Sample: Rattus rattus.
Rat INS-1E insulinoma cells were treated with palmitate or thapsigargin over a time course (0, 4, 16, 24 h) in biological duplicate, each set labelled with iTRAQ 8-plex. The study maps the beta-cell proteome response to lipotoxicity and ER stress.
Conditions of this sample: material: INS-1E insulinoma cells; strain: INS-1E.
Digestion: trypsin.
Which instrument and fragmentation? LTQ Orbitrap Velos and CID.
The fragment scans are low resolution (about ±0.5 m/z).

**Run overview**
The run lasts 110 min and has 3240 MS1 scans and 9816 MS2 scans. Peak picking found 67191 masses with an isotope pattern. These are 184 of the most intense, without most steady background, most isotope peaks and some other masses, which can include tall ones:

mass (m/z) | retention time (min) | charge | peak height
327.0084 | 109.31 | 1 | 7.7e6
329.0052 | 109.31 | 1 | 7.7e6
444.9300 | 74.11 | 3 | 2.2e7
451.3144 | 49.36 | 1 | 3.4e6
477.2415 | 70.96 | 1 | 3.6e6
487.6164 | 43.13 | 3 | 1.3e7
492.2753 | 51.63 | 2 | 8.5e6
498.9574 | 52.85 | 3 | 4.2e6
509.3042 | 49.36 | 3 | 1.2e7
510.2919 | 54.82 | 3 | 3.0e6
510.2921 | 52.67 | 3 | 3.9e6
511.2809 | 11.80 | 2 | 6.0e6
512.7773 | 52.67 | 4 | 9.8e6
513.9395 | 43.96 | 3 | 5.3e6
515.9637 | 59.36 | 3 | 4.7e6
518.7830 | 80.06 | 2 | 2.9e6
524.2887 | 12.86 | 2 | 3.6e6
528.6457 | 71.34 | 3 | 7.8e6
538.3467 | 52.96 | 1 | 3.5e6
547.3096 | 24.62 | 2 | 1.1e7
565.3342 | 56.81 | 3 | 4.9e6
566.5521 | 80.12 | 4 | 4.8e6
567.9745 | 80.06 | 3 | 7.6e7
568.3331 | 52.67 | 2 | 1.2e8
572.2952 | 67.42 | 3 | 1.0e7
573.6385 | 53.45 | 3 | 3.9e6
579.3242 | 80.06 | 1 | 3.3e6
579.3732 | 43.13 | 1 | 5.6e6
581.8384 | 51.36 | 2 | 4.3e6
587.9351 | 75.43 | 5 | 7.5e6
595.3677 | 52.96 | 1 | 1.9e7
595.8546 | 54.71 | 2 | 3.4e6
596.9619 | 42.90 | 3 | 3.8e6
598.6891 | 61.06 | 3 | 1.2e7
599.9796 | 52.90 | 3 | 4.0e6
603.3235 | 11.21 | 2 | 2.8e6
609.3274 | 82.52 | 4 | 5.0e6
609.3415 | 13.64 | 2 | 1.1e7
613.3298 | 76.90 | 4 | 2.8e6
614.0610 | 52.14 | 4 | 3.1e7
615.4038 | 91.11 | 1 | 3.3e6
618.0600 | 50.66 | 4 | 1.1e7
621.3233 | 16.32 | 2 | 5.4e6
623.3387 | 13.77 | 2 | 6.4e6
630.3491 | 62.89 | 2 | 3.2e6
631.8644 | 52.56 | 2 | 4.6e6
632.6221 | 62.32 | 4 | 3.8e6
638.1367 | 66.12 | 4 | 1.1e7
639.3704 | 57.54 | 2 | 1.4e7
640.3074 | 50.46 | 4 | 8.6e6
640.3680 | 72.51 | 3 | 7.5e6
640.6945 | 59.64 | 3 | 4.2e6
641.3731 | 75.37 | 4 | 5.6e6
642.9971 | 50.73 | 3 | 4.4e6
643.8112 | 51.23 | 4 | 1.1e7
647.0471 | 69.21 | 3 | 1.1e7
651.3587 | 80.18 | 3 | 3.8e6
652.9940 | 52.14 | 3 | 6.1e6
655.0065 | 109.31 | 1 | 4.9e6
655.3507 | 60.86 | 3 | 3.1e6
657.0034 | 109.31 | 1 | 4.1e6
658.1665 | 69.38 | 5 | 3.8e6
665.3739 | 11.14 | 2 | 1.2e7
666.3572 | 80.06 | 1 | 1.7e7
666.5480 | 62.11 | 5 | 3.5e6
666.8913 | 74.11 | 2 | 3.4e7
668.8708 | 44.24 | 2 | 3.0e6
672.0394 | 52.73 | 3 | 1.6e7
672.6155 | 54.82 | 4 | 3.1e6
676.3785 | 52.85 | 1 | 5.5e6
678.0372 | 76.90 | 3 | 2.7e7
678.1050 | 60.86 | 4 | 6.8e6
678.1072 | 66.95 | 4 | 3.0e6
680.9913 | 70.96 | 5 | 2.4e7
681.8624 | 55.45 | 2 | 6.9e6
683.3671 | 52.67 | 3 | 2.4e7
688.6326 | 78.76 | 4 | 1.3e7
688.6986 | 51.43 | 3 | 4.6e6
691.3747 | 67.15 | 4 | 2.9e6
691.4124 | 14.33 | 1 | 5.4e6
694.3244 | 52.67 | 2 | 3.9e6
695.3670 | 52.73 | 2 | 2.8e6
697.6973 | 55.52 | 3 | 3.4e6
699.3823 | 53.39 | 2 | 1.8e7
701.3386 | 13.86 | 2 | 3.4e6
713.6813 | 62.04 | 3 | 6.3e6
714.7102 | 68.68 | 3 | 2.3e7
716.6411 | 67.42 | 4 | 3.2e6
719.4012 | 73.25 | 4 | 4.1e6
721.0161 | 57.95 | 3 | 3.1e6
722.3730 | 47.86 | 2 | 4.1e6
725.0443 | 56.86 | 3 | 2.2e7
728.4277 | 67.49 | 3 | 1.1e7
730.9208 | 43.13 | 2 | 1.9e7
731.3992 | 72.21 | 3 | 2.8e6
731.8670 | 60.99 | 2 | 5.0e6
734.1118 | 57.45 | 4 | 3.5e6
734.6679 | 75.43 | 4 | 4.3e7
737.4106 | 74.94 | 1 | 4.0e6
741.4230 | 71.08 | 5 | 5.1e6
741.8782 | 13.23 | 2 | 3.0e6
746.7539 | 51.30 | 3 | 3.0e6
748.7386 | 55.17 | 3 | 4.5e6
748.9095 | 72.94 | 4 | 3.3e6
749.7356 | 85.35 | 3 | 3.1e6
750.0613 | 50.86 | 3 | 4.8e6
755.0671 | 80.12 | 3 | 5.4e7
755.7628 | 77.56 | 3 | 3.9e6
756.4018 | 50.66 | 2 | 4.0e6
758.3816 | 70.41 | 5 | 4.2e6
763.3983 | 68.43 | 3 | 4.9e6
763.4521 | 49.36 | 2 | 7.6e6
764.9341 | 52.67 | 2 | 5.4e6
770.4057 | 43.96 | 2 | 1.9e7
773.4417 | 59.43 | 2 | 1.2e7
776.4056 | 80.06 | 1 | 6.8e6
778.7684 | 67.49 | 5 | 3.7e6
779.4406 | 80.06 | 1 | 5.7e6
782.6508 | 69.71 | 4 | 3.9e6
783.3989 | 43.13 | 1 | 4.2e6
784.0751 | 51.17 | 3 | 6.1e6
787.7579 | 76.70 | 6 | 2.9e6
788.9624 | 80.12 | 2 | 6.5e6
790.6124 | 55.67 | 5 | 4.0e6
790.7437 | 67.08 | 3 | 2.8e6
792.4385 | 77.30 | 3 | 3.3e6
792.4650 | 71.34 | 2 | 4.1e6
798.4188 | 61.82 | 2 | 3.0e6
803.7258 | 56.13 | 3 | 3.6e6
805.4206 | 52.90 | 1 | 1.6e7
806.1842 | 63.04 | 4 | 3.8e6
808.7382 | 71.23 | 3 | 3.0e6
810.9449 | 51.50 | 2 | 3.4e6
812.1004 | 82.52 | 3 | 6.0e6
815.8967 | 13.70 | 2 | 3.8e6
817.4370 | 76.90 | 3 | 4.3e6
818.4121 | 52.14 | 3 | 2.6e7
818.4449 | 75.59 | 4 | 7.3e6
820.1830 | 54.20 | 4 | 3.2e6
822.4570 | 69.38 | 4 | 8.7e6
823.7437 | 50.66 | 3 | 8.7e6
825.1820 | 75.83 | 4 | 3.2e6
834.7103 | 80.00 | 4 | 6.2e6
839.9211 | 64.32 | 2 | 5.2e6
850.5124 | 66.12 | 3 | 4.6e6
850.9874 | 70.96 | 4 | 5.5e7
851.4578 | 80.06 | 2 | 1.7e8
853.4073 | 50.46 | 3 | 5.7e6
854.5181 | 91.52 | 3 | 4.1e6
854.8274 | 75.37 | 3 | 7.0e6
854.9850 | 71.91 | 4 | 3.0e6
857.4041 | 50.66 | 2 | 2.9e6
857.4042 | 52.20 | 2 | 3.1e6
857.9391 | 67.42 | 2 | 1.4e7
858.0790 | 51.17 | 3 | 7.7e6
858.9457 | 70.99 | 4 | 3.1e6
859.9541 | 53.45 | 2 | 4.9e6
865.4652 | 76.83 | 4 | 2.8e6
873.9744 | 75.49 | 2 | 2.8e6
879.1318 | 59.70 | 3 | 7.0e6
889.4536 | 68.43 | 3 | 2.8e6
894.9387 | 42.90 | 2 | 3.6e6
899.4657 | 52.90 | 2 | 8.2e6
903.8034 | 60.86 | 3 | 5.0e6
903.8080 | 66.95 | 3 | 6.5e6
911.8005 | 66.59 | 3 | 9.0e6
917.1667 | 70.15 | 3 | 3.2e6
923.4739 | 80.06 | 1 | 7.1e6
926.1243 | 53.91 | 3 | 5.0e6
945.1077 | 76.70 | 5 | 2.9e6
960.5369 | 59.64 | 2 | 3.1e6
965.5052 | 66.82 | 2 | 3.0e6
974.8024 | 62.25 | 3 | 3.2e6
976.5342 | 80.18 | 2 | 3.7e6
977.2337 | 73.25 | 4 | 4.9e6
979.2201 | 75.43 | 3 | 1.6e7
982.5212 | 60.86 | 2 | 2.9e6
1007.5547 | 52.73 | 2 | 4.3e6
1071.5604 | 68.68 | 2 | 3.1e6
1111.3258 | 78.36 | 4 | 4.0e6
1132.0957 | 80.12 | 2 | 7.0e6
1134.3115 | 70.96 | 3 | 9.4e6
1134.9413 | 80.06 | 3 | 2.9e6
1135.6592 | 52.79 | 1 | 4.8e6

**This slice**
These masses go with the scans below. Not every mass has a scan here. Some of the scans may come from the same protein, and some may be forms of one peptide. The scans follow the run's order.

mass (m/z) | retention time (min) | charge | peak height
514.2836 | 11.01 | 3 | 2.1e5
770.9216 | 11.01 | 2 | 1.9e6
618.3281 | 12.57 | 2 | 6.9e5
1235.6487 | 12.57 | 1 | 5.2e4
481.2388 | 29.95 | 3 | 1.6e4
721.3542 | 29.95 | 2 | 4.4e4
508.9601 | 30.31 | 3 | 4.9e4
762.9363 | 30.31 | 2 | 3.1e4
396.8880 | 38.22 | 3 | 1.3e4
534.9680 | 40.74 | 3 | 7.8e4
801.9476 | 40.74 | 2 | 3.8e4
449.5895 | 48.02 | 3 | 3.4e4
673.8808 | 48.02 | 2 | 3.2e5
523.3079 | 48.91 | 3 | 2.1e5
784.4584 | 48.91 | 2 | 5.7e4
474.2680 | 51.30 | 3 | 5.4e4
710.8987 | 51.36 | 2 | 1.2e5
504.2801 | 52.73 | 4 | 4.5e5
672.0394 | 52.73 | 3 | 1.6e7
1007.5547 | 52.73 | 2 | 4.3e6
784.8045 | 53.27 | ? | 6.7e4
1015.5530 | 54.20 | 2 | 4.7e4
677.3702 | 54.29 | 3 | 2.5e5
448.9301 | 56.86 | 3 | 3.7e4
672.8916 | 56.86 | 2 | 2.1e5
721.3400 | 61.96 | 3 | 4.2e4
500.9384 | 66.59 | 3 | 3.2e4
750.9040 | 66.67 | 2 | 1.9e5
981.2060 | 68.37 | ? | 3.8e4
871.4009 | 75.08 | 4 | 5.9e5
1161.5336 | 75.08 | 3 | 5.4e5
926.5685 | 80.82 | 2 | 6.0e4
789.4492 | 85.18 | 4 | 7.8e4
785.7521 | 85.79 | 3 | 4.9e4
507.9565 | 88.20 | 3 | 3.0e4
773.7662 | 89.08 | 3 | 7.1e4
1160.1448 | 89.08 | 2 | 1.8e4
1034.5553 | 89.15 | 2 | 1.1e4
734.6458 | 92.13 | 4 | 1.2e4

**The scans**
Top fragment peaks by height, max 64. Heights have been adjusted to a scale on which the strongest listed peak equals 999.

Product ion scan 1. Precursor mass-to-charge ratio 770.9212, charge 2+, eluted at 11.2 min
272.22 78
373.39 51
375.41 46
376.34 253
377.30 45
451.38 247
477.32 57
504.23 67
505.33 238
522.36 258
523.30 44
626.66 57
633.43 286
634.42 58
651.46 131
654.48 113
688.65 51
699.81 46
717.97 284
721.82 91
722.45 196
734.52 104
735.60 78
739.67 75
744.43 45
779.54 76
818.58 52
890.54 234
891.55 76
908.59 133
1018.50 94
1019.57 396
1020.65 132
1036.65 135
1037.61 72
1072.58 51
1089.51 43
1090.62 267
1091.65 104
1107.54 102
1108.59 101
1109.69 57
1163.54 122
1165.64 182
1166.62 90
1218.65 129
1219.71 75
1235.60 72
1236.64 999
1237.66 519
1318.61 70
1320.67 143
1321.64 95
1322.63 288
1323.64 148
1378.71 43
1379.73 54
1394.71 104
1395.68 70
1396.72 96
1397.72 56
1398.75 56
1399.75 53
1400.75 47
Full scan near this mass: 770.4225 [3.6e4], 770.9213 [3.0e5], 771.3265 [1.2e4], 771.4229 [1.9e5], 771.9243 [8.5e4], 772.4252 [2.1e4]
Peaks accounted for:
mz,ion
376.34,b1
377.30,b1 isotope
451.38,y1
477.32,a2
505.33,b2
522.36,y2
523.30,y2 isotope
633.43,b3
651.46,y3
744.43,b4-H2O
779.54,y4
890.54,b5
908.59,y5
1019.57,b6
1020.65,b6 isotope
1036.65,y6
1037.61,y6 isotope
1072.58,b7-H2O
1090.62,b7
1091.65,b7 isotope
1165.64,y7
1166.62,y7 isotope
Sequence: (+304.21)-AEQEQEAK(+304.21) [secure, 99%]

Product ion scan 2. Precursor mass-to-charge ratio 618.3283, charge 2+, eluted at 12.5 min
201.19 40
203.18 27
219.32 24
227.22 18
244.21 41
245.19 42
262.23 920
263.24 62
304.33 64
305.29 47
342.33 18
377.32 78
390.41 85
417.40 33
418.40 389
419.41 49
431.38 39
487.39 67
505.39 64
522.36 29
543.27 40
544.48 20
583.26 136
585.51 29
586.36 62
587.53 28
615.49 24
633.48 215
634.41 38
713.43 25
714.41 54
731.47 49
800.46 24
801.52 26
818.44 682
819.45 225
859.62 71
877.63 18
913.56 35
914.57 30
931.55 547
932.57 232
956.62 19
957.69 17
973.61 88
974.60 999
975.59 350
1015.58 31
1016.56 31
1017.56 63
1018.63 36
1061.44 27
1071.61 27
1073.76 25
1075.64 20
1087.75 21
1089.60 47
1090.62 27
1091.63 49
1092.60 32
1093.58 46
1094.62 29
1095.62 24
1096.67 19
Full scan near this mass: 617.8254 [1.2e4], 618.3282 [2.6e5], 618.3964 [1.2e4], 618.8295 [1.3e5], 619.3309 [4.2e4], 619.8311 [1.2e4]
Peaks accounted for:
mz,ion
244.21,y2-H2O
262.23,y2
377.32,y3
390.41,a1
418.40,b1
419.41,b1 isotope
487.39,b2-H2O
505.39,b2
586.36,y5-NH3
587.53,y5-NH3 isotope
615.49,b3-H2O
633.48,b3
634.41,b3 isotope
714.41,y6-NH3
731.47,y6
800.46,y7-H2O
818.44,y7
819.45,y7 isotope
859.62,b5
956.62,b6-H2O
974.60,b6
975.59,b6 isotope
Sequence: (+304.21)-ISQPEDSR [secure, 98%]

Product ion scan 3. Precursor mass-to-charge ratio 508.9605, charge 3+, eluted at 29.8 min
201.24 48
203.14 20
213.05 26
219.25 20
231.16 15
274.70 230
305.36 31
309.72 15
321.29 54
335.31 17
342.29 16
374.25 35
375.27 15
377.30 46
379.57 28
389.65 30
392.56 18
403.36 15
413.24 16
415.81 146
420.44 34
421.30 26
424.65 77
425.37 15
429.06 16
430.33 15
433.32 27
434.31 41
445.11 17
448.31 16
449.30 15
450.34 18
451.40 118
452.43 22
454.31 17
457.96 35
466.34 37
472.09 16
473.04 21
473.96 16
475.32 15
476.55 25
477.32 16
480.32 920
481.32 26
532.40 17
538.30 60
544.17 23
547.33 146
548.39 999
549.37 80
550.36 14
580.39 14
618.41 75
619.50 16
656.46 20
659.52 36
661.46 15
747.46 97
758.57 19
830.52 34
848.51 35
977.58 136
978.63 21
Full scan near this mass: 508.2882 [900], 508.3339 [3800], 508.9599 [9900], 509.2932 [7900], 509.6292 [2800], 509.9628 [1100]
Peaks accounted for:
mz,ion
274.70,y2(2+)
374.25,b4(2+)
415.81,b5-H2O(2+)
433.32,y1-H2O
451.40,y1
452.43,y1 isotope
480.32,b6-H2O(2+)
547.33,b2
548.39,y2
549.37,y2 isotope
618.41,b3
619.50,b3 isotope
659.52,y3-H2O
747.46,b4
830.52,b5-H2O
848.51,b5
977.58,b6
Sequence: (+304.21)-ELAETEPK(+304.21) [secure, 99%]

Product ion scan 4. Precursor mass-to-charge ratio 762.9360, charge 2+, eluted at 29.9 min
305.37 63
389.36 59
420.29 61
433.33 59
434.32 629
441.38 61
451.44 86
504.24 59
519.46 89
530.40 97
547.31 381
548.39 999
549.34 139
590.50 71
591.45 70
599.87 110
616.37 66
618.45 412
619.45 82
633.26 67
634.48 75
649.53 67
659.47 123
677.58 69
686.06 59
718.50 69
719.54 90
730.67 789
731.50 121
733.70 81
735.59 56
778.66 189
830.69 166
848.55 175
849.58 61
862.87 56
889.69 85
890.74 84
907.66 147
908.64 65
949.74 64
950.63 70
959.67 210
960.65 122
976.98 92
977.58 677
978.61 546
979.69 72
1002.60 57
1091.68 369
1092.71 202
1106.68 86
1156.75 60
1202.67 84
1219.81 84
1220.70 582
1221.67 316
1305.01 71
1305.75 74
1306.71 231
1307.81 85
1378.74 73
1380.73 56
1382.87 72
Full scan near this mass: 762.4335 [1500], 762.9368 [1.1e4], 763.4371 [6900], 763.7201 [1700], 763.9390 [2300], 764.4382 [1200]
The same neutral mass as scan 3, at another charge and at about the same time. Shared peaks include scan 3's b2, b3, b5, b6, y1 and y2.
Peaks accounted for:
mz,ion
433.33,y1-H2O
434.32,b1
451.44,y1
519.46,a2
530.40,y2-H2O
547.31,b2
548.39,y2
549.34,y2 isotope
590.50,a3
618.45,b3
619.45,b3 isotope
659.47,y3-H2O
677.58,y3
778.66,y4
848.55,b5
849.58,b5 isotope
907.66,y5
908.64,y5 isotope
977.58,b6
978.61,y6
979.69,y6 isotope
1091.68,y7
1092.71,y7 isotope
Sequence: (+304.21)-ELAETEPK(+304.21) [secure, 99%]

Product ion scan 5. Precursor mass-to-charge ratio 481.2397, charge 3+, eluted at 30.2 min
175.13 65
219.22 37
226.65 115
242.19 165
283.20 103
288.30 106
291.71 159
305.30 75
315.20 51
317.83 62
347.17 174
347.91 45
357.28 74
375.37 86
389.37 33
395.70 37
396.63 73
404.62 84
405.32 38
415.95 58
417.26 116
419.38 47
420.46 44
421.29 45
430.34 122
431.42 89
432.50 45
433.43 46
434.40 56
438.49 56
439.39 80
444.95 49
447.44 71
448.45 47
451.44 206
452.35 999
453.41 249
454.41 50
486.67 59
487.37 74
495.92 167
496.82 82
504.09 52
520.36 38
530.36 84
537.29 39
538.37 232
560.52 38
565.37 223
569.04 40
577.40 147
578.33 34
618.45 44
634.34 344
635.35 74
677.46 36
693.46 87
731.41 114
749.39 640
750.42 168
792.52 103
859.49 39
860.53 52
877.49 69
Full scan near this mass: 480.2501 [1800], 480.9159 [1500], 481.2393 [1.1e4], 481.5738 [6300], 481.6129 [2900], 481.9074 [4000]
Peaks accounted for:
mz,ion
175.13,y1
226.65,b1(2+)
283.20,b2(2+)
288.30,y2
317.83,y5(2+)
375.37,y6(2+)
404.62,b4(2+)
417.26,y3
430.34,y7-H2O(2+)
439.39,y7(2+)
452.35,b1
453.41,b1 isotope
495.92,y8(2+)
565.37,b2
577.40,y4
578.33,y4 isotope
634.34,y5 or b8(2+)
693.46,b3
731.41,y6-H2O
749.39,y6
750.42,y6 isotope
877.49,y7
Sequence: (+304.21)-M(+15.99)LQDGC(+57.02)ELR [secure, 99%]

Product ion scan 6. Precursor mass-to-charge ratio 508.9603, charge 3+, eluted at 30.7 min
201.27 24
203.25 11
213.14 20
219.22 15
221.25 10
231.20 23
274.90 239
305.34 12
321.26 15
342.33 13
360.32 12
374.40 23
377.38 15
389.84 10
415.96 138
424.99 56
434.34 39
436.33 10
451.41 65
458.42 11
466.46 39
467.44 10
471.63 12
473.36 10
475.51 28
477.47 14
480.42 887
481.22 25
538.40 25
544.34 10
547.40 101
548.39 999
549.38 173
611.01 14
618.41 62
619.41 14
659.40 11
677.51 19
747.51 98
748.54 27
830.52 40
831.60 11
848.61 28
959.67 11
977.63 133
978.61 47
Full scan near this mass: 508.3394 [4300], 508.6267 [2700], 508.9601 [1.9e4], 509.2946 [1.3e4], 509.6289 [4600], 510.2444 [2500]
Same precursor as scan 3. The peaks in common include that scan's b3, b4, b4(2+), b5, b6, y1, y2 and y2(2+).
Peaks accounted for:
mz,ion
274.90,y2(2+)
374.40,b4(2+)
415.96,b5-H2O(2+)
424.99,b5(2+)
434.34,b1
451.41,y1
480.42,b6-H2O(2+)
547.40,b2
548.39,y2
549.38,y2 isotope
618.41,b3
619.41,b3 isotope
747.51,b4
748.54,b4 isotope
830.52,b5-H2O
831.60,b5-H2O isotope
848.61,b5
977.63,b6
Sequence: (+304.21)-ELAETEPK(+304.21) [secure, 99%]

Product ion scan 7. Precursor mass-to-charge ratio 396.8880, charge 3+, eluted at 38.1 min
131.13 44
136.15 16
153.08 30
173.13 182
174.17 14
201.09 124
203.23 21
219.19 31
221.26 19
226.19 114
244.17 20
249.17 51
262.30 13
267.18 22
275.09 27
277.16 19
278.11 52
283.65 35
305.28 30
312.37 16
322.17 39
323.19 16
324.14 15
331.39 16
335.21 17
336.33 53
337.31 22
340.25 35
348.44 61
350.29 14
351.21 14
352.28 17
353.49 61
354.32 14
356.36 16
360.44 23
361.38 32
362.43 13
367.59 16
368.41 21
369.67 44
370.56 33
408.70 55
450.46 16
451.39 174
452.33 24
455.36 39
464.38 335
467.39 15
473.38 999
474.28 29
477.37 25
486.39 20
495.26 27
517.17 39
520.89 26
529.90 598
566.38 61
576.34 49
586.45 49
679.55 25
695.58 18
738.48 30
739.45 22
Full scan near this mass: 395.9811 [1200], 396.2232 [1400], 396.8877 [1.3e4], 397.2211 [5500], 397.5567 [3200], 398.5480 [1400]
Peaks accounted for: none made
Sequence: no confident match

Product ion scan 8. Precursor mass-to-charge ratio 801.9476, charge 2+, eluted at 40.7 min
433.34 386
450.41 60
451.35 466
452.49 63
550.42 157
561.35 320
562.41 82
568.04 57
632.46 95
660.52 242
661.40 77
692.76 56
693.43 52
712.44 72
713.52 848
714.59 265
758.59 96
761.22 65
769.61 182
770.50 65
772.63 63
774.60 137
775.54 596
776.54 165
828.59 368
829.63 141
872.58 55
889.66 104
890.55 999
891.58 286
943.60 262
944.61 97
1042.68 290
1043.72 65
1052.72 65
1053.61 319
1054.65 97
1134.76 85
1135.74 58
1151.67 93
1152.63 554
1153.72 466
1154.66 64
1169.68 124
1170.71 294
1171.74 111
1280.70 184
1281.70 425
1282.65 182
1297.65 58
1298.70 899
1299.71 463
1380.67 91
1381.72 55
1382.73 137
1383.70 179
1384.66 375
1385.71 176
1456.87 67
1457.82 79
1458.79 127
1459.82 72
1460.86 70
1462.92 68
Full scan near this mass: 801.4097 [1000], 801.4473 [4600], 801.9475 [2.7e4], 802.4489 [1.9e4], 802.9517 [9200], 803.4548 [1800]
Peaks accounted for:
mz,ion
433.34,b1
451.35,y1
452.49,y1 isotope
550.42,y2
561.35,b2
562.41,b2 isotope
632.46,a3
660.52,b3
661.40,b3 isotope
713.52,y3
714.59,y3 isotope
775.54,b4
776.54,b4 isotope
828.59,y4
829.63,y4 isotope
872.58,b5-H2O
890.55,b5
891.58,b5 isotope
943.60,y5
944.61,y5 isotope
1042.68,y6
1043.72,y6 isotope
1053.61,b6
1054.65,b6 isotope
1152.63,b7
1153.72,b7 isotope
1170.71,y7
1171.74,y7 isotope
Sequence: (+304.21)-QQVDDYVK(+304.21) [secure, 99%]

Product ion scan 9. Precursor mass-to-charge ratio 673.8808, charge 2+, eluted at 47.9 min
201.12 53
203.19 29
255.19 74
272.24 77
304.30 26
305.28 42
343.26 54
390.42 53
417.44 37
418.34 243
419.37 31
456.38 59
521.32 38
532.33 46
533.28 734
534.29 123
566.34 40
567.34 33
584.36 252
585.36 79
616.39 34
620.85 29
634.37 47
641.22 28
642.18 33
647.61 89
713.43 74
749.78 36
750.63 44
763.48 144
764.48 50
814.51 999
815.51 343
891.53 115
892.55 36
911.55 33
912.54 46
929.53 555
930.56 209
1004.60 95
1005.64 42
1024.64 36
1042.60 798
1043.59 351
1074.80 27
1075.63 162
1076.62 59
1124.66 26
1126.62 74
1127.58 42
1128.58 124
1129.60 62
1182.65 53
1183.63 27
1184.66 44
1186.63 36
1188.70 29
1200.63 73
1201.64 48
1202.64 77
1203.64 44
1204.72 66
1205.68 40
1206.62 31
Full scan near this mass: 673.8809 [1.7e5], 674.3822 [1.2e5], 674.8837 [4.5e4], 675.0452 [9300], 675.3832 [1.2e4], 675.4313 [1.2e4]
Peaks accounted for:
mz,ion
255.19,y2-NH3
272.24,y2
343.26,y3
390.42,a1
418.34,b1
419.37,b1 isotope
456.38,y4
533.28,b2
534.29,b2 isotope
566.34,y5-H2O
584.36,y5
585.36,y5 isotope
616.39,b3-H2O
634.37,b3
713.43,y6
763.48,b4
764.48,b4 isotope
814.51,y7
815.51,y7 isotope
891.53,b5
892.55,b5 isotope
911.55,y8-H2O
912.54,y8-NH3
929.53,y8
930.56,y8 isotope
1004.60,b6
1005.64,b6 isotope
1075.63,b7
1076.62,b7 isotope
Sequence: (+304.21)-LDTEQLAPR [secure, 99%]

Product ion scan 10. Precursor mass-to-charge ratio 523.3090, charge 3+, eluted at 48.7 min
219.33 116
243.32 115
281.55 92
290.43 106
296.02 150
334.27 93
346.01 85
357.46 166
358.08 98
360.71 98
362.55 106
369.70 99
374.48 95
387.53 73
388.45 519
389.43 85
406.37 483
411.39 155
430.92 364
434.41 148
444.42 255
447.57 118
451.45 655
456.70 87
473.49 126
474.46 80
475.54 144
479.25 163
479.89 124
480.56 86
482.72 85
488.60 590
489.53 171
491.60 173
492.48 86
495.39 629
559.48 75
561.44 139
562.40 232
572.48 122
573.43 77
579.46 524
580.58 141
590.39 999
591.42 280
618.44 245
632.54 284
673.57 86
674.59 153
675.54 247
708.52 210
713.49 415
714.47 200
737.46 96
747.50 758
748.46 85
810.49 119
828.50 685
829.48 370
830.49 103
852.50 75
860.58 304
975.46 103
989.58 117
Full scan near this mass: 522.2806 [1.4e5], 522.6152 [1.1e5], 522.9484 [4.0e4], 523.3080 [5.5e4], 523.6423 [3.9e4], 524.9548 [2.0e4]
Peaks accounted for:
mz,ion
290.43,y2(2+)
374.48,b4(2+)
406.37,a1
411.39,y4(2+)
430.92,b5(2+)
434.41,b1 or y1-NH3
451.45,y1
495.39,b6(2+)
561.44,y2-H2O
562.40,y2-NH3
579.46,y2
580.58,y2 isotope
590.39,a3
618.44,b3
708.52,y3
747.50,b4
748.46,b4 isotope
860.58,b5
989.58,b6
Sequence: (+304.21)-EALELEQK(+304.21) [secure, 99%]

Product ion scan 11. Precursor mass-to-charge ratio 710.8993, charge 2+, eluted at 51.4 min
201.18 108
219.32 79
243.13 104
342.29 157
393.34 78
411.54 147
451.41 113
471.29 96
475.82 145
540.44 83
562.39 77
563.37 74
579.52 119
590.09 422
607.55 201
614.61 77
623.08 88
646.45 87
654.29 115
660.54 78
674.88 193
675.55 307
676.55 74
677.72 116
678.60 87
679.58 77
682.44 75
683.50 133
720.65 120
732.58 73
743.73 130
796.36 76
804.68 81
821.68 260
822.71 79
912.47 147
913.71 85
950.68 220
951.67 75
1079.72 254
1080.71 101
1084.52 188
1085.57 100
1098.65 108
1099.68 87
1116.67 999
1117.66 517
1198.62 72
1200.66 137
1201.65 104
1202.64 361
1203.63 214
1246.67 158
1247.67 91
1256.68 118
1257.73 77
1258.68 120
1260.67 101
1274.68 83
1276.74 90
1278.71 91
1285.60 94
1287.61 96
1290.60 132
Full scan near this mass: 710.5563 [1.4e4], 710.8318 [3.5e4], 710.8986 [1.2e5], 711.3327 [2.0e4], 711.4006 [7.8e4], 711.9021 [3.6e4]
Peaks accounted for:
mz,ion
243.13,b2
342.29,b3
411.54,y4(2+)
471.29,b4
475.82,y5(2+)
540.44,y6(2+)
590.09,y7(2+)
607.55,y2
720.65,y3
796.36,b7-H2O
804.68,y4-NH3
821.68,y4
822.71,y4 isotope
950.68,y5
951.67,y5 isotope
1079.72,y6
1080.71,y6 isotope
1246.67,b8
1247.67,b8 isotope
Sequence: (+42.01)-AEVEETLK(+304.21)R [secure, 99%]

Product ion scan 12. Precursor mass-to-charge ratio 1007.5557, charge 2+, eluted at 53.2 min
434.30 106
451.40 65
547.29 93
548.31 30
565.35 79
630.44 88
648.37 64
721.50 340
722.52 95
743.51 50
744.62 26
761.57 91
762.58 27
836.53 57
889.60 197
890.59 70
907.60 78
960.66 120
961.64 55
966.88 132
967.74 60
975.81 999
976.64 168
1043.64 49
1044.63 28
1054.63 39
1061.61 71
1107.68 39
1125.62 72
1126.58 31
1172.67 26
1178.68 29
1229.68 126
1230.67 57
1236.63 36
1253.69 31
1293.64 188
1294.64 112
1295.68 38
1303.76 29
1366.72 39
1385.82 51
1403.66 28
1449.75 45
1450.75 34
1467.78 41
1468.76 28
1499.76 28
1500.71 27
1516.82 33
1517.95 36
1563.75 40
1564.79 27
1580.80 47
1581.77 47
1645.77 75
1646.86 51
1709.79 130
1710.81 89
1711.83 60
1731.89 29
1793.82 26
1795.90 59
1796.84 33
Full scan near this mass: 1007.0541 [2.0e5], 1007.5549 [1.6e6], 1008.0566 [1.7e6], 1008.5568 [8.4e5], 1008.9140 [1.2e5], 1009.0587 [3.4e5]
Peaks accounted for:
mz,ion
434.30,b1
451.40,y1
547.29,b2
565.35,y2
630.44,b3-H2O
648.37,b3
721.50,y4
722.52,y4 isotope
743.51,b4-H2O
744.62,b4-H2O isotope
761.57,b4
762.58,b4 isotope
836.53,y5
889.60,b5
907.60,y6
960.66,b6
961.64,b6 isotope
1054.63,y7
1125.62,y8
1126.58,y8 isotope
1178.68,b8
1236.63,y9-NH3
1253.69,y9
1293.64,b9
1294.64,b9 isotope
1366.72,y10
1449.75,b11
1467.78,y11
1468.76,y11 isotope
1563.75,b12
1564.79,b12 isotope
Sequence: (+304.21)-ELTLQAM(+15.99)ADGVNK(+304.21) [secure, 99%]

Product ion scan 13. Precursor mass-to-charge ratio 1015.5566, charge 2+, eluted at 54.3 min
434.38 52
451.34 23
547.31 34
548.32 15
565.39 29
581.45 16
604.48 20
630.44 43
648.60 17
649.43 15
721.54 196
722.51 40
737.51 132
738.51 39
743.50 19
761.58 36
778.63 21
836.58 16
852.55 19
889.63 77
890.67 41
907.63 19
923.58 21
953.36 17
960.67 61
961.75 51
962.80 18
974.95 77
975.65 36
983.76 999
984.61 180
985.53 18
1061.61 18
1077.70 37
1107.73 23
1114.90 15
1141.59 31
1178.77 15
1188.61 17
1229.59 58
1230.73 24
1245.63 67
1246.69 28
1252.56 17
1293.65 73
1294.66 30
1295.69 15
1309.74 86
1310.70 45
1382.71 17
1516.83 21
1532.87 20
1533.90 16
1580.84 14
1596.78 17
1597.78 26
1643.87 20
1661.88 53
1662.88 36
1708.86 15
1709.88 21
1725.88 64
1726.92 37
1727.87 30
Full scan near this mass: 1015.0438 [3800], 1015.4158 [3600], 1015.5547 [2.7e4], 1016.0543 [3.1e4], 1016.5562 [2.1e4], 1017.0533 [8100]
Compared with scan 12, the neutral mass is about 16.00 Da heavier. Recurring here: that scan's b4, b6, y1, y2, y4 and y5. Moved by the same mass: that scan's b9 to 1309.74, y8 to 1141.59.
Peaks accounted for:
mz,ion
451.34,y1
565.39,y2
630.44,b3-H2O
721.54,y4
722.51,y4 isotope
743.50,b4-H2O
761.58,b4
836.58,y5
960.67,b6
1141.59,y8
1309.74,b9
1310.70,b9 isotope
Sequence: (+304.21)-ELTLQAM(+31.99)ADGVNK(+304.21) [probable, 90%]

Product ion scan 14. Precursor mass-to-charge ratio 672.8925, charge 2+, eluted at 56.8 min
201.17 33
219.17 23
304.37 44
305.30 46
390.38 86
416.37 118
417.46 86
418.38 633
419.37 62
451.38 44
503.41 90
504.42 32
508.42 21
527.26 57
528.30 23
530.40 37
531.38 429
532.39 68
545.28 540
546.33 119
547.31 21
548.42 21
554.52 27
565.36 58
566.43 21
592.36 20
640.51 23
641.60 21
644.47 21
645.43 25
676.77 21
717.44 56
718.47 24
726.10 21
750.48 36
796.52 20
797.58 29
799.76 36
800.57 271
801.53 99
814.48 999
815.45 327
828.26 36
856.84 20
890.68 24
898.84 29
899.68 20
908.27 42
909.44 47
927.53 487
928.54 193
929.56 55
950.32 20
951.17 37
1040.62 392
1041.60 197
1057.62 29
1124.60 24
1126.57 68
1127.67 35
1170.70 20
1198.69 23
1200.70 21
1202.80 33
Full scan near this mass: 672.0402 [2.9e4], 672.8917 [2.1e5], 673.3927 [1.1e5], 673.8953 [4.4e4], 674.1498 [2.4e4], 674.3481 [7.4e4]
Peaks accounted for:
mz,ion
390.38,a1
416.37,y4
418.38,b1
419.37,b1 isotope
503.41,a2
527.26,y5-H2O
531.38,b2
532.39,b2 isotope
545.28,y5
546.33,y5 isotope
717.44,y7
718.47,y7 isotope
796.52,y8-H2O
800.57,b5
801.53,b5 isotope
814.48,y8
815.45,y8 isotope
927.53,y9
928.54,y9 isotope
929.56,b6
1057.62,b8
1170.70,b9
Sequence: (+304.21)-LLPGDEGALR [secure, 99%]

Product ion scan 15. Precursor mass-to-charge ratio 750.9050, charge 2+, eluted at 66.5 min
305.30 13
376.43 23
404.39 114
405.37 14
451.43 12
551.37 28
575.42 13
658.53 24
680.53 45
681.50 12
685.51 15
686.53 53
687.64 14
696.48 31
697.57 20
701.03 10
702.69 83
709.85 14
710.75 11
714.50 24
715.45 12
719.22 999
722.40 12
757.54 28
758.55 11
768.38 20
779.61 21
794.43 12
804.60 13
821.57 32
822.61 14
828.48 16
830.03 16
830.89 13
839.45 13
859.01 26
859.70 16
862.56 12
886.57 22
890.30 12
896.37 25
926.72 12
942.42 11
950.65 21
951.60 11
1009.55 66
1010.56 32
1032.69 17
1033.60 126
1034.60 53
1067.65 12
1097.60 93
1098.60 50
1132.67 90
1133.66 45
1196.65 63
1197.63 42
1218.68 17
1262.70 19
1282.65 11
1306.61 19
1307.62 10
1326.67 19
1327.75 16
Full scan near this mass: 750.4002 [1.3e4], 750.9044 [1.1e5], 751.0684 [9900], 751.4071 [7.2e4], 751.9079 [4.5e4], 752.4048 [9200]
Peaks accounted for:
mz,ion
376.43,a1
404.39,b1
405.37,b1 isotope
551.37,b2
680.53,b3
681.50,b3 isotope
779.61,b4
821.57,y7
822.61,y7 isotope
950.65,y8
951.60,y8 isotope
1097.60,y9
1098.60,y9 isotope
Sequence: (+304.21)-VFEVM(+15.99)LATDR [probable, 90%]

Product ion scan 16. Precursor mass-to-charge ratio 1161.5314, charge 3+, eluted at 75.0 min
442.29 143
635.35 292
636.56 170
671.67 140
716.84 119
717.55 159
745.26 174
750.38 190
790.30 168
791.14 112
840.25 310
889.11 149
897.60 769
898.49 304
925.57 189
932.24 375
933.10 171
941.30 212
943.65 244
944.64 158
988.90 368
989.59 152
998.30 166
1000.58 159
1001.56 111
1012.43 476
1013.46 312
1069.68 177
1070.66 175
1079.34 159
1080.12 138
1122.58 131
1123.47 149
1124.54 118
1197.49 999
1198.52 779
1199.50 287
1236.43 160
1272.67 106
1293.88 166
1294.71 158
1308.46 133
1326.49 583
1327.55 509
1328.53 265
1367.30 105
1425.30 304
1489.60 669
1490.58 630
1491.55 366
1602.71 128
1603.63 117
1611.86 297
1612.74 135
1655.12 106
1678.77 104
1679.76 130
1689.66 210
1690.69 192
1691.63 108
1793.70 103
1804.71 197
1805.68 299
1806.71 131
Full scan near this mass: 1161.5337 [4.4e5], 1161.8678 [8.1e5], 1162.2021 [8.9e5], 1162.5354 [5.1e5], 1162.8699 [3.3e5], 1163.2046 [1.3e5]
Peaks accounted for:
mz,ion
442.29,b1
635.35,y5
716.84,b11(2+)
745.26,y12(2+)
750.38,y6
790.30,b12(2+)
840.25,b13(2+)
897.60,b14(2+)
925.57,b6-H2O
932.24,b15-H2O(2+)
941.30,b15(2+)
943.65,b6 or y16-H2O(2+)
1000.58,b7
1001.56,b7 isotope
1012.43,y8
1013.46,y8 isotope
1069.68,b8-H2O
1079.34,b17(2+)
1123.47,y9-NH3
1124.54,y9-NH3 isotope
1197.49,y10
1236.43,b20(2+)
1272.67,b10
1293.88,b21(2+)
1308.46,y11-H2O
1326.49,y11
1327.55,y11 isotope
1367.30,b22(2+)
1489.60,y12
1490.58,y12 isotope
1602.71,y13
1603.63,y13 isotope
1655.12,b27(2+)
1678.77,b13
1679.76,b13 isotope
1689.66,y14
1690.69,y14 isotope
1804.71,y15
Sequence: (+304.21)-HSLSTLGSANC(+57.02)FVDSLYEGQDFDC(+57.02)NVSR [secure, 99%]

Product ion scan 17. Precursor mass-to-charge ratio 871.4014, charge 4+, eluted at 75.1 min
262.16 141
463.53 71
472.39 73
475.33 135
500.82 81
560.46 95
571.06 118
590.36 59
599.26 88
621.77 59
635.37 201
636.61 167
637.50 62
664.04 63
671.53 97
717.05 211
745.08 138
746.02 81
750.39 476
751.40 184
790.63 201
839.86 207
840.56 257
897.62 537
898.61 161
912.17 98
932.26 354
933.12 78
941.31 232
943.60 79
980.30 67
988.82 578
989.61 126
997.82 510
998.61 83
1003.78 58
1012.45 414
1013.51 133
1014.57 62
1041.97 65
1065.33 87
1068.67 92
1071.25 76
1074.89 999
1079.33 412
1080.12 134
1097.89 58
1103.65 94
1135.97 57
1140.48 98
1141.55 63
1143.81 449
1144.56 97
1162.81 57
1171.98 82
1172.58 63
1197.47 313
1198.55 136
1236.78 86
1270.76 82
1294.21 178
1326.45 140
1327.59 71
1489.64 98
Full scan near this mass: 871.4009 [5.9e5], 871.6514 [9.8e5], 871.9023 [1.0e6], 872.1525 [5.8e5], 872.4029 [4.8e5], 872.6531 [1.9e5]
The same neutral mass as scan 16, at another charge and at about the same time. The peaks in common include scan 16's b15(2+), b17(2+), y5, y6, y8, y10, y11 and y12.
Peaks accounted for:
mz,ion
262.16,y2
472.39,b6(2+)
475.33,y4
500.82,b7(2+)
571.06,y9(2+) or b9-H2O(2+)
599.26,y10(2+)
635.37,y5
664.04,y11(2+)
717.05,b11(2+)
750.39,y6
751.40,y6 isotope
790.63,b12(2+)
839.86,b13(2+)
897.62,b14(2+)
932.26,b15-H2O(2+)
941.31,b15(2+)
943.60,b6
988.82,b16-H2O(2+)
997.82,b16(2+)
1012.45,y8
1013.51,y8 isotope
1079.33,b17(2+)
1140.48,y9
1141.55,y9 isotope
1143.81,b18(2+)
1171.98,b19(2+)
1197.47,y10
1270.76,y22(2+)
1326.45,y11
1327.59,y11 isotope
1489.64,y12
Sequence: (+304.21)-HSLSTLGSANC(+57.02)FVDSLYEGQDFDC(+57.02)NVSR [secure, 99%]

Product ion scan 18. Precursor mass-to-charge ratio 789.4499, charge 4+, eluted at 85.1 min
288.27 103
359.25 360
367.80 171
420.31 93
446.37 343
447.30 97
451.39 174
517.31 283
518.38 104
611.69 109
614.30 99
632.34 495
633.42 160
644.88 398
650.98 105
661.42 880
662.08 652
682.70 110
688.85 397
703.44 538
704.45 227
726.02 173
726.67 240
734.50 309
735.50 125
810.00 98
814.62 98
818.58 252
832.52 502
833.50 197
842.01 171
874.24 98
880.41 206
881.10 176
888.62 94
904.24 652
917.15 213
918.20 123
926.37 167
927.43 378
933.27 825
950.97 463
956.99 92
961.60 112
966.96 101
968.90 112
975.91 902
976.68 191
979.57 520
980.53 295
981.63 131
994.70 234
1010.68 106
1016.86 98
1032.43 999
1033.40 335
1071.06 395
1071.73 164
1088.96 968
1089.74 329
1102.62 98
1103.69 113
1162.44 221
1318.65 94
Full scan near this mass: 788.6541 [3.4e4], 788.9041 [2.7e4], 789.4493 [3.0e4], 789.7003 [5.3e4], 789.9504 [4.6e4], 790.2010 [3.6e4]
Peaks accounted for:
mz,ion
288.27,y2
359.25,y3
446.37,y4
447.30,y4 isotope
517.31,y5
518.38,y5 isotope
632.34,y6
633.42,y6 isotope
661.42,b7(2+)
703.44,y7
704.45,y7 isotope
832.52,y8
833.50,y8 isotope
917.15,b12-H2O(2+)
926.37,b12(2+)
961.60,y9-H2O
975.91,b13(2+)
979.57,y9
980.53,y9 isotope
1032.43,b14(2+)
1088.96,b15(2+)
1162.44,b16(2+)
Sequence: (+304.21)-LGSLTLK(+304.21)PEDSTVLLFEADASALR [secure, 99%]

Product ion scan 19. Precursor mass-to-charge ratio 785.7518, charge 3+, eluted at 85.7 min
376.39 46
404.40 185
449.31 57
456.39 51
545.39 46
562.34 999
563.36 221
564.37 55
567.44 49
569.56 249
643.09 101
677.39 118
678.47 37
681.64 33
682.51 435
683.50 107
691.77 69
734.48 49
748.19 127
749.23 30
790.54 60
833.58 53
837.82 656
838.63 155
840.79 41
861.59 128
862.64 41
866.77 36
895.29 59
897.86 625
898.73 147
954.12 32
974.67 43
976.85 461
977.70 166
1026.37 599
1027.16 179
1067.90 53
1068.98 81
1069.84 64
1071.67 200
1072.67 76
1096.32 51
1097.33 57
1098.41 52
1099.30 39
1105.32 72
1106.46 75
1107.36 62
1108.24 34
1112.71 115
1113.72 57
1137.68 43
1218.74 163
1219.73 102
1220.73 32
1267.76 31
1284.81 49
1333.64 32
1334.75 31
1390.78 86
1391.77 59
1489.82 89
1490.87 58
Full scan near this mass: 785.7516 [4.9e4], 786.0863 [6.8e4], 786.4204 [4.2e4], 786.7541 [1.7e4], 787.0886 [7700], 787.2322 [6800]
Peaks accounted for:
mz,ion
376.39,a1
404.40,b1
449.31,y4
545.39,y5-NH3
562.34,y5
563.36,y5 isotope
567.44,b2
569.56,b7(2+)
643.09,b8(2+)
677.39,y6
678.47,y6 isotope
682.51,b3
683.50,b3 isotope
748.19,b10(2+)
790.54,y7
837.82,y15(2+)
861.59,y8
862.64,y8 isotope
895.29,y16(2+)
897.86,b13(2+)
954.12,b14(2+)
974.67,y9
976.85,y17(2+)
1071.67,y10
1072.67,y10 isotope
1137.68,b7
1218.74,y11
1219.73,y11 isotope
1267.76,b8-NH3
1284.81,b8
1333.64,y12
1334.75,y12 isotope
1489.82,y13
1490.87,y13 isotope
Sequence: (+304.21)-VYDIARDFPLALDIGC(+57.02)GR [secure, 99%]

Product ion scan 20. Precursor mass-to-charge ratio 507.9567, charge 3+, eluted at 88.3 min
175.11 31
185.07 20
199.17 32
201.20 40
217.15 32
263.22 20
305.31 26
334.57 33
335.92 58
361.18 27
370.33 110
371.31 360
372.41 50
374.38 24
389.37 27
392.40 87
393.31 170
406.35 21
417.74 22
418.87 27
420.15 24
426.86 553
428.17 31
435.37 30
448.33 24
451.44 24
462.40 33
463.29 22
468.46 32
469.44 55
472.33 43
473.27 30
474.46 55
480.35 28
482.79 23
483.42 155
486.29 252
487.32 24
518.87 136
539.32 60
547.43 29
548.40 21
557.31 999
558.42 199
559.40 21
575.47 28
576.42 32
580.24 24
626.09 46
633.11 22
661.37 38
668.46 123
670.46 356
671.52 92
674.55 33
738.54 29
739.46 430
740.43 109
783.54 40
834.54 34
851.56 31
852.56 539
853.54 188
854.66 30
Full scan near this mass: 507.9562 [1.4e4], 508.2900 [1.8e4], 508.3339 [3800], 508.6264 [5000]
Peaks accounted for:
mz,ion
175.11,y1
335.92,y6(2+)
370.33,b4(2+)
371.31,y3
372.41,y3 isotope
392.40,y7(2+) or b1
426.86,b5(2+)
483.42,b6(2+) or y9-H2O(2+)
486.29,y4
487.32,y4 isotope
518.87,b7(2+)
557.31,y5
558.42,y5 isotope
576.42,b8(2+)
668.46,b3
670.46,y6
671.52,y6 isotope
739.46,b4
740.43,b4 isotope
783.54,y7
834.54,b5-H2O
852.56,b5
853.54,b5 isotope
Sequence: (+304.21)-SFEALLADLT(-18.01)R [favoured, 80%] / (+304.21)-SFEALLAD(-18.01)LTR [outside chance, 10%]
These differ only in where the modification sits.

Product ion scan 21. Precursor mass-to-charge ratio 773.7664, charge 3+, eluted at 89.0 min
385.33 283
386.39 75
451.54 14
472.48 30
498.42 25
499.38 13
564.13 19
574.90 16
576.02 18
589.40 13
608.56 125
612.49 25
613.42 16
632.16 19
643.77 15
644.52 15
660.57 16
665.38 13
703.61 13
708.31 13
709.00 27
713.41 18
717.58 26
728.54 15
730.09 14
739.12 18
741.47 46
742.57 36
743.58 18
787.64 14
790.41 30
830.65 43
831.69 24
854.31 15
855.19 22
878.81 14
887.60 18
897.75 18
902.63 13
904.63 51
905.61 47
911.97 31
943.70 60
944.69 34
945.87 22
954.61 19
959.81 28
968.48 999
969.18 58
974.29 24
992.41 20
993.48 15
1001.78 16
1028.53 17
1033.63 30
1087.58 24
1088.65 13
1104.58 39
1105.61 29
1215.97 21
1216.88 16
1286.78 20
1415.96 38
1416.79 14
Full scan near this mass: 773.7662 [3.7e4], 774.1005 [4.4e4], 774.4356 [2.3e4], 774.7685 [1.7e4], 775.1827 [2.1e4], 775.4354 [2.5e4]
Peaks accounted for:
mz,ion
385.33,y3
386.39,y3 isotope
498.42,y4
608.56,b9(2+)
612.49,y5
717.58,b4
741.47,y6
830.65,b5
831.69,b5 isotope
904.63,y7
943.70,b6
944.69,b6 isotope
968.48,b15(2+)
1033.63,y8
1087.58,y9-NH3
1088.65,y9-NH3 isotope
1104.58,y9
1105.61,y9 isotope
1415.96,b11
1416.79,b11 isotope
Sequence: (+304.21)-GLIEIISNAAEYENIPIR [secure, 99%]

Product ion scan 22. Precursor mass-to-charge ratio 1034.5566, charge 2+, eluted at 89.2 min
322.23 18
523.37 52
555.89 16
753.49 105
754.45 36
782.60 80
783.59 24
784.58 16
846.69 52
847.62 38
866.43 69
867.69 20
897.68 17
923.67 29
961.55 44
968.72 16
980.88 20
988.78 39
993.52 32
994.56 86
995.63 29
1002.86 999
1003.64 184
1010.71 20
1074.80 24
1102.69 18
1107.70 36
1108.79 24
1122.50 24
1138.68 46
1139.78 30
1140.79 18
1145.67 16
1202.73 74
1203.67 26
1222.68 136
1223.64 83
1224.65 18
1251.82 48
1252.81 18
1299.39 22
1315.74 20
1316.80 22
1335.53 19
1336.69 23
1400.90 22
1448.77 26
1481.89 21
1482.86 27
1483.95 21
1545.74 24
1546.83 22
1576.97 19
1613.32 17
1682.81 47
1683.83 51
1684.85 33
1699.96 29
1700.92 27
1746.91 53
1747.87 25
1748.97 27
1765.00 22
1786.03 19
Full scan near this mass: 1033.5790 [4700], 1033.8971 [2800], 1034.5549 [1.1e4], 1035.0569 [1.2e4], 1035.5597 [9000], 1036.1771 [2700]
Peaks accounted for:
mz,ion
523.37,b1
753.49,b3
754.45,b3 isotope
846.69,y7
866.43,b4
923.67,b5
961.55,y8
994.56,b6
995.63,b6 isotope
1074.80,y9
1107.70,b7
1108.79,b7 isotope
1145.67,y10
1202.73,y11
1203.67,y11 isotope
1222.68,b8
1223.64,b8 isotope
1315.74,y12
1448.77,b10
1576.97,b11
Sequence: (+304.21)-W(+31.99)TELGALDILQM(+15.99)LGR [probable, 90%]

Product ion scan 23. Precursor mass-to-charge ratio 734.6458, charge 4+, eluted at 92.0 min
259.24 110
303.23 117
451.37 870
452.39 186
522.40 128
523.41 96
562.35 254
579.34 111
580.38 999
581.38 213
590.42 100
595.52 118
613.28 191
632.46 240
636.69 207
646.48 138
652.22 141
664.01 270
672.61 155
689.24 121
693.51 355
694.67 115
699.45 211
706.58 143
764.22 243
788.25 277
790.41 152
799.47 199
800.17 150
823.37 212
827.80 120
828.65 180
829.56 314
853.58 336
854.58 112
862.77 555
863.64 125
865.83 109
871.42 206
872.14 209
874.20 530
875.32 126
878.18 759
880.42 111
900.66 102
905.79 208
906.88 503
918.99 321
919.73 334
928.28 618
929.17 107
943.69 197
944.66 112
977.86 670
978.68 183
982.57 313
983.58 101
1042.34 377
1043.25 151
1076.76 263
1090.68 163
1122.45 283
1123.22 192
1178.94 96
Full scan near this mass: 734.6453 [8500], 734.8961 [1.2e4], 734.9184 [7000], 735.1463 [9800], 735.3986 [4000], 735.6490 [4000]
Peaks accounted for:
mz,ion
451.37,y1
562.35,y2-H2O
580.38,y2
581.38,y2 isotope
590.42,b7(2+)
664.01,b8(2+)
693.51,y3
694.67,y3 isotope
764.22,b10(2+)
799.47,b11(2+)
853.58,y4
854.58,y4 isotope
871.42,b13(2+)
928.28,b14(2+)
977.86,b15(2+)
982.57,y5
983.58,y5 isotope
1042.34,b16(2+)
1122.45,b17(2+)
1178.94,b18(2+)
Sequence: (+304.21)-FVEVERDFLSAGSLVEC(+57.02)LEK(+304.21) [secure, 99%]

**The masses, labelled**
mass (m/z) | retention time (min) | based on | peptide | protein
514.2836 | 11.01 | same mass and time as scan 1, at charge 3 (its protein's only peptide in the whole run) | (+304.21)-AEQEQEAK(+304.21) | Ranbp3 (rests on one peptide)
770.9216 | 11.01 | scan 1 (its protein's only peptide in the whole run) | (+304.21)-AEQEQEAK(+304.21) | Ranbp3 (rests on one peptide)
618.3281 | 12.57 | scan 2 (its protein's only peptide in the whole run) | (+304.21)-ISQPEDSR | Szrd1 (rests on one peptide)
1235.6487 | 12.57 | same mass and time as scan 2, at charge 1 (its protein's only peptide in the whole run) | (+304.21)-ISQPEDSR | Szrd1 (rests on one peptide)
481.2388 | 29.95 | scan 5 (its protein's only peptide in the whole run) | (+304.21)-M(+15.99)LQDGC(+57.02)ELR | Eri1 (rests on one peptide)
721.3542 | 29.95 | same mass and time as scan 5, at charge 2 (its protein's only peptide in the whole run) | (+304.21)-M(+15.99)LQDGC(+57.02)ELR | Eri1 (rests on one peptide)
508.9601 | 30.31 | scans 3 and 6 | (+304.21)-ELAETEPK(+304.21) | Smc3
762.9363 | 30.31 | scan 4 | (+304.21)-ELAETEPK(+304.21) | Smc3
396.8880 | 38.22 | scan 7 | unknown | -
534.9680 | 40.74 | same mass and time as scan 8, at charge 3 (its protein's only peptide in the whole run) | (+304.21)-QQVDDYVK(+304.21) | Iqcb1 (rests on one peptide)
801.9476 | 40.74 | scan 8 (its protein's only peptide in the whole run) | (+304.21)-QQVDDYVK(+304.21) | Iqcb1 (rests on one peptide)
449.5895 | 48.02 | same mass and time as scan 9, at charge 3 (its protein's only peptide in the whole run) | (+304.21)-LDTEQLAPR | Tlk2 (rests on one peptide)
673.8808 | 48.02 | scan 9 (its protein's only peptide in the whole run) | (+304.21)-LDTEQLAPR | Tlk2 (rests on one peptide)
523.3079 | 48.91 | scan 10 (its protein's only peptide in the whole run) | (+304.21)-EALELEQK(+304.21) | Alkbh8 (rests on one peptide)
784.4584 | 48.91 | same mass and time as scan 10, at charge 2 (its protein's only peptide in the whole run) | (+304.21)-EALELEQK(+304.21) | Alkbh8 (rests on one peptide)
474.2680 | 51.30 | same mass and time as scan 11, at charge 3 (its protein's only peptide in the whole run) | (+42.01)-AEVEETLK(+304.21)R | Dynlrb1 (rests on one peptide)
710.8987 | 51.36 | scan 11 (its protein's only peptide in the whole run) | (+42.01)-AEVEETLK(+304.21)R | Dynlrb1 (rests on one peptide)
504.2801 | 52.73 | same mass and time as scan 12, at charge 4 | (+304.21)-ELTLQAM(+15.99)ADGVNK(+304.21) | Pcsk2
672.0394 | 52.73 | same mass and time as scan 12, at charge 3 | (+304.21)-ELTLQAM(+15.99)ADGVNK(+304.21) | Pcsk2
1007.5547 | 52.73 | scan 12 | (+304.21)-ELTLQAM(+15.99)ADGVNK(+304.21) | Pcsk2
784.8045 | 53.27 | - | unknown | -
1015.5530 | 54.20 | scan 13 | (+304.21)-ELTLQAM(+31.99)ADGVNK(+304.21) | Pcsk2
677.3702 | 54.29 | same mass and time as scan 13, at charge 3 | (+304.21)-ELTLQAM(+31.99)ADGVNK(+304.21) | Pcsk2
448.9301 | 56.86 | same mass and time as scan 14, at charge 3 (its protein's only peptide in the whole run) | (+304.21)-LLPGDEGALR | Epg5 (rests on one peptide)
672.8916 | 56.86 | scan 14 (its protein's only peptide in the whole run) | (+304.21)-LLPGDEGALR | Epg5 (rests on one peptide)
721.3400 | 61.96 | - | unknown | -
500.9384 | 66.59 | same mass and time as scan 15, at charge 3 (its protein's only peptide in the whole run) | (+304.21)-VFEVM(+15.99)LATDR | Pcmt1 (rests on one peptide)
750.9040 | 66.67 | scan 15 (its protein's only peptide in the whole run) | (+304.21)-VFEVM(+15.99)LATDR | Pcmt1 (rests on one peptide)
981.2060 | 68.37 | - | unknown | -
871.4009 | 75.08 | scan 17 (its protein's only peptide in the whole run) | (+304.21)-HSLSTLGSANC(+57.02)FVDSLYEGQDFDC(+57.02)NVSR | Hspa14 (rests on one peptide)
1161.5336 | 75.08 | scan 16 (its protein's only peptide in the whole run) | (+304.21)-HSLSTLGSANC(+57.02)FVDSLYEGQDFDC(+57.02)NVSR | Hspa14 (rests on one peptide)
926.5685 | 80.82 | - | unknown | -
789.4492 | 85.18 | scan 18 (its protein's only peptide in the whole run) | (+304.21)-LGSLTLK(+304.21)PEDSTVLLFEADASALR | Ncoa4 (rests on one peptide)
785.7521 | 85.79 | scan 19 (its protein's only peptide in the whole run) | (+304.21)-VYDIARDFPLALDIGC(+57.02)GR | Ndufaf5 (rests on one peptide)
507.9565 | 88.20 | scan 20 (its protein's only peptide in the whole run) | (+304.21)-SFEALLADLT(-18.01)R (site uncertain) | Dclk1 (rests on one peptide)
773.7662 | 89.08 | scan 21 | (+304.21)-GLIEIISNAAEYENIPIR | Snrnp200
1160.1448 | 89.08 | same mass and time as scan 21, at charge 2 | (+304.21)-GLIEIISNAAEYENIPIR | Snrnp200
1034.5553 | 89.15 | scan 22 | (+304.21)-W(+31.99)TELGALDILQM(+15.99)LGR | Snrnp200
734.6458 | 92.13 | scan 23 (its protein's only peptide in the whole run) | (+304.21)-FVEVERDFLSAGSLVEC(+57.02)LEK(+304.21) | Msantd2 (rests on one peptide)

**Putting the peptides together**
- Scans 21 and 22: 2 peptides of U5 small nuclear ribonucleoprotein 200 kDa helicase (Snrnp200, F1LNJ2, Rattus norvegicus). These scans cover residues 841-855 and 1847-1864 of its 2139 residues.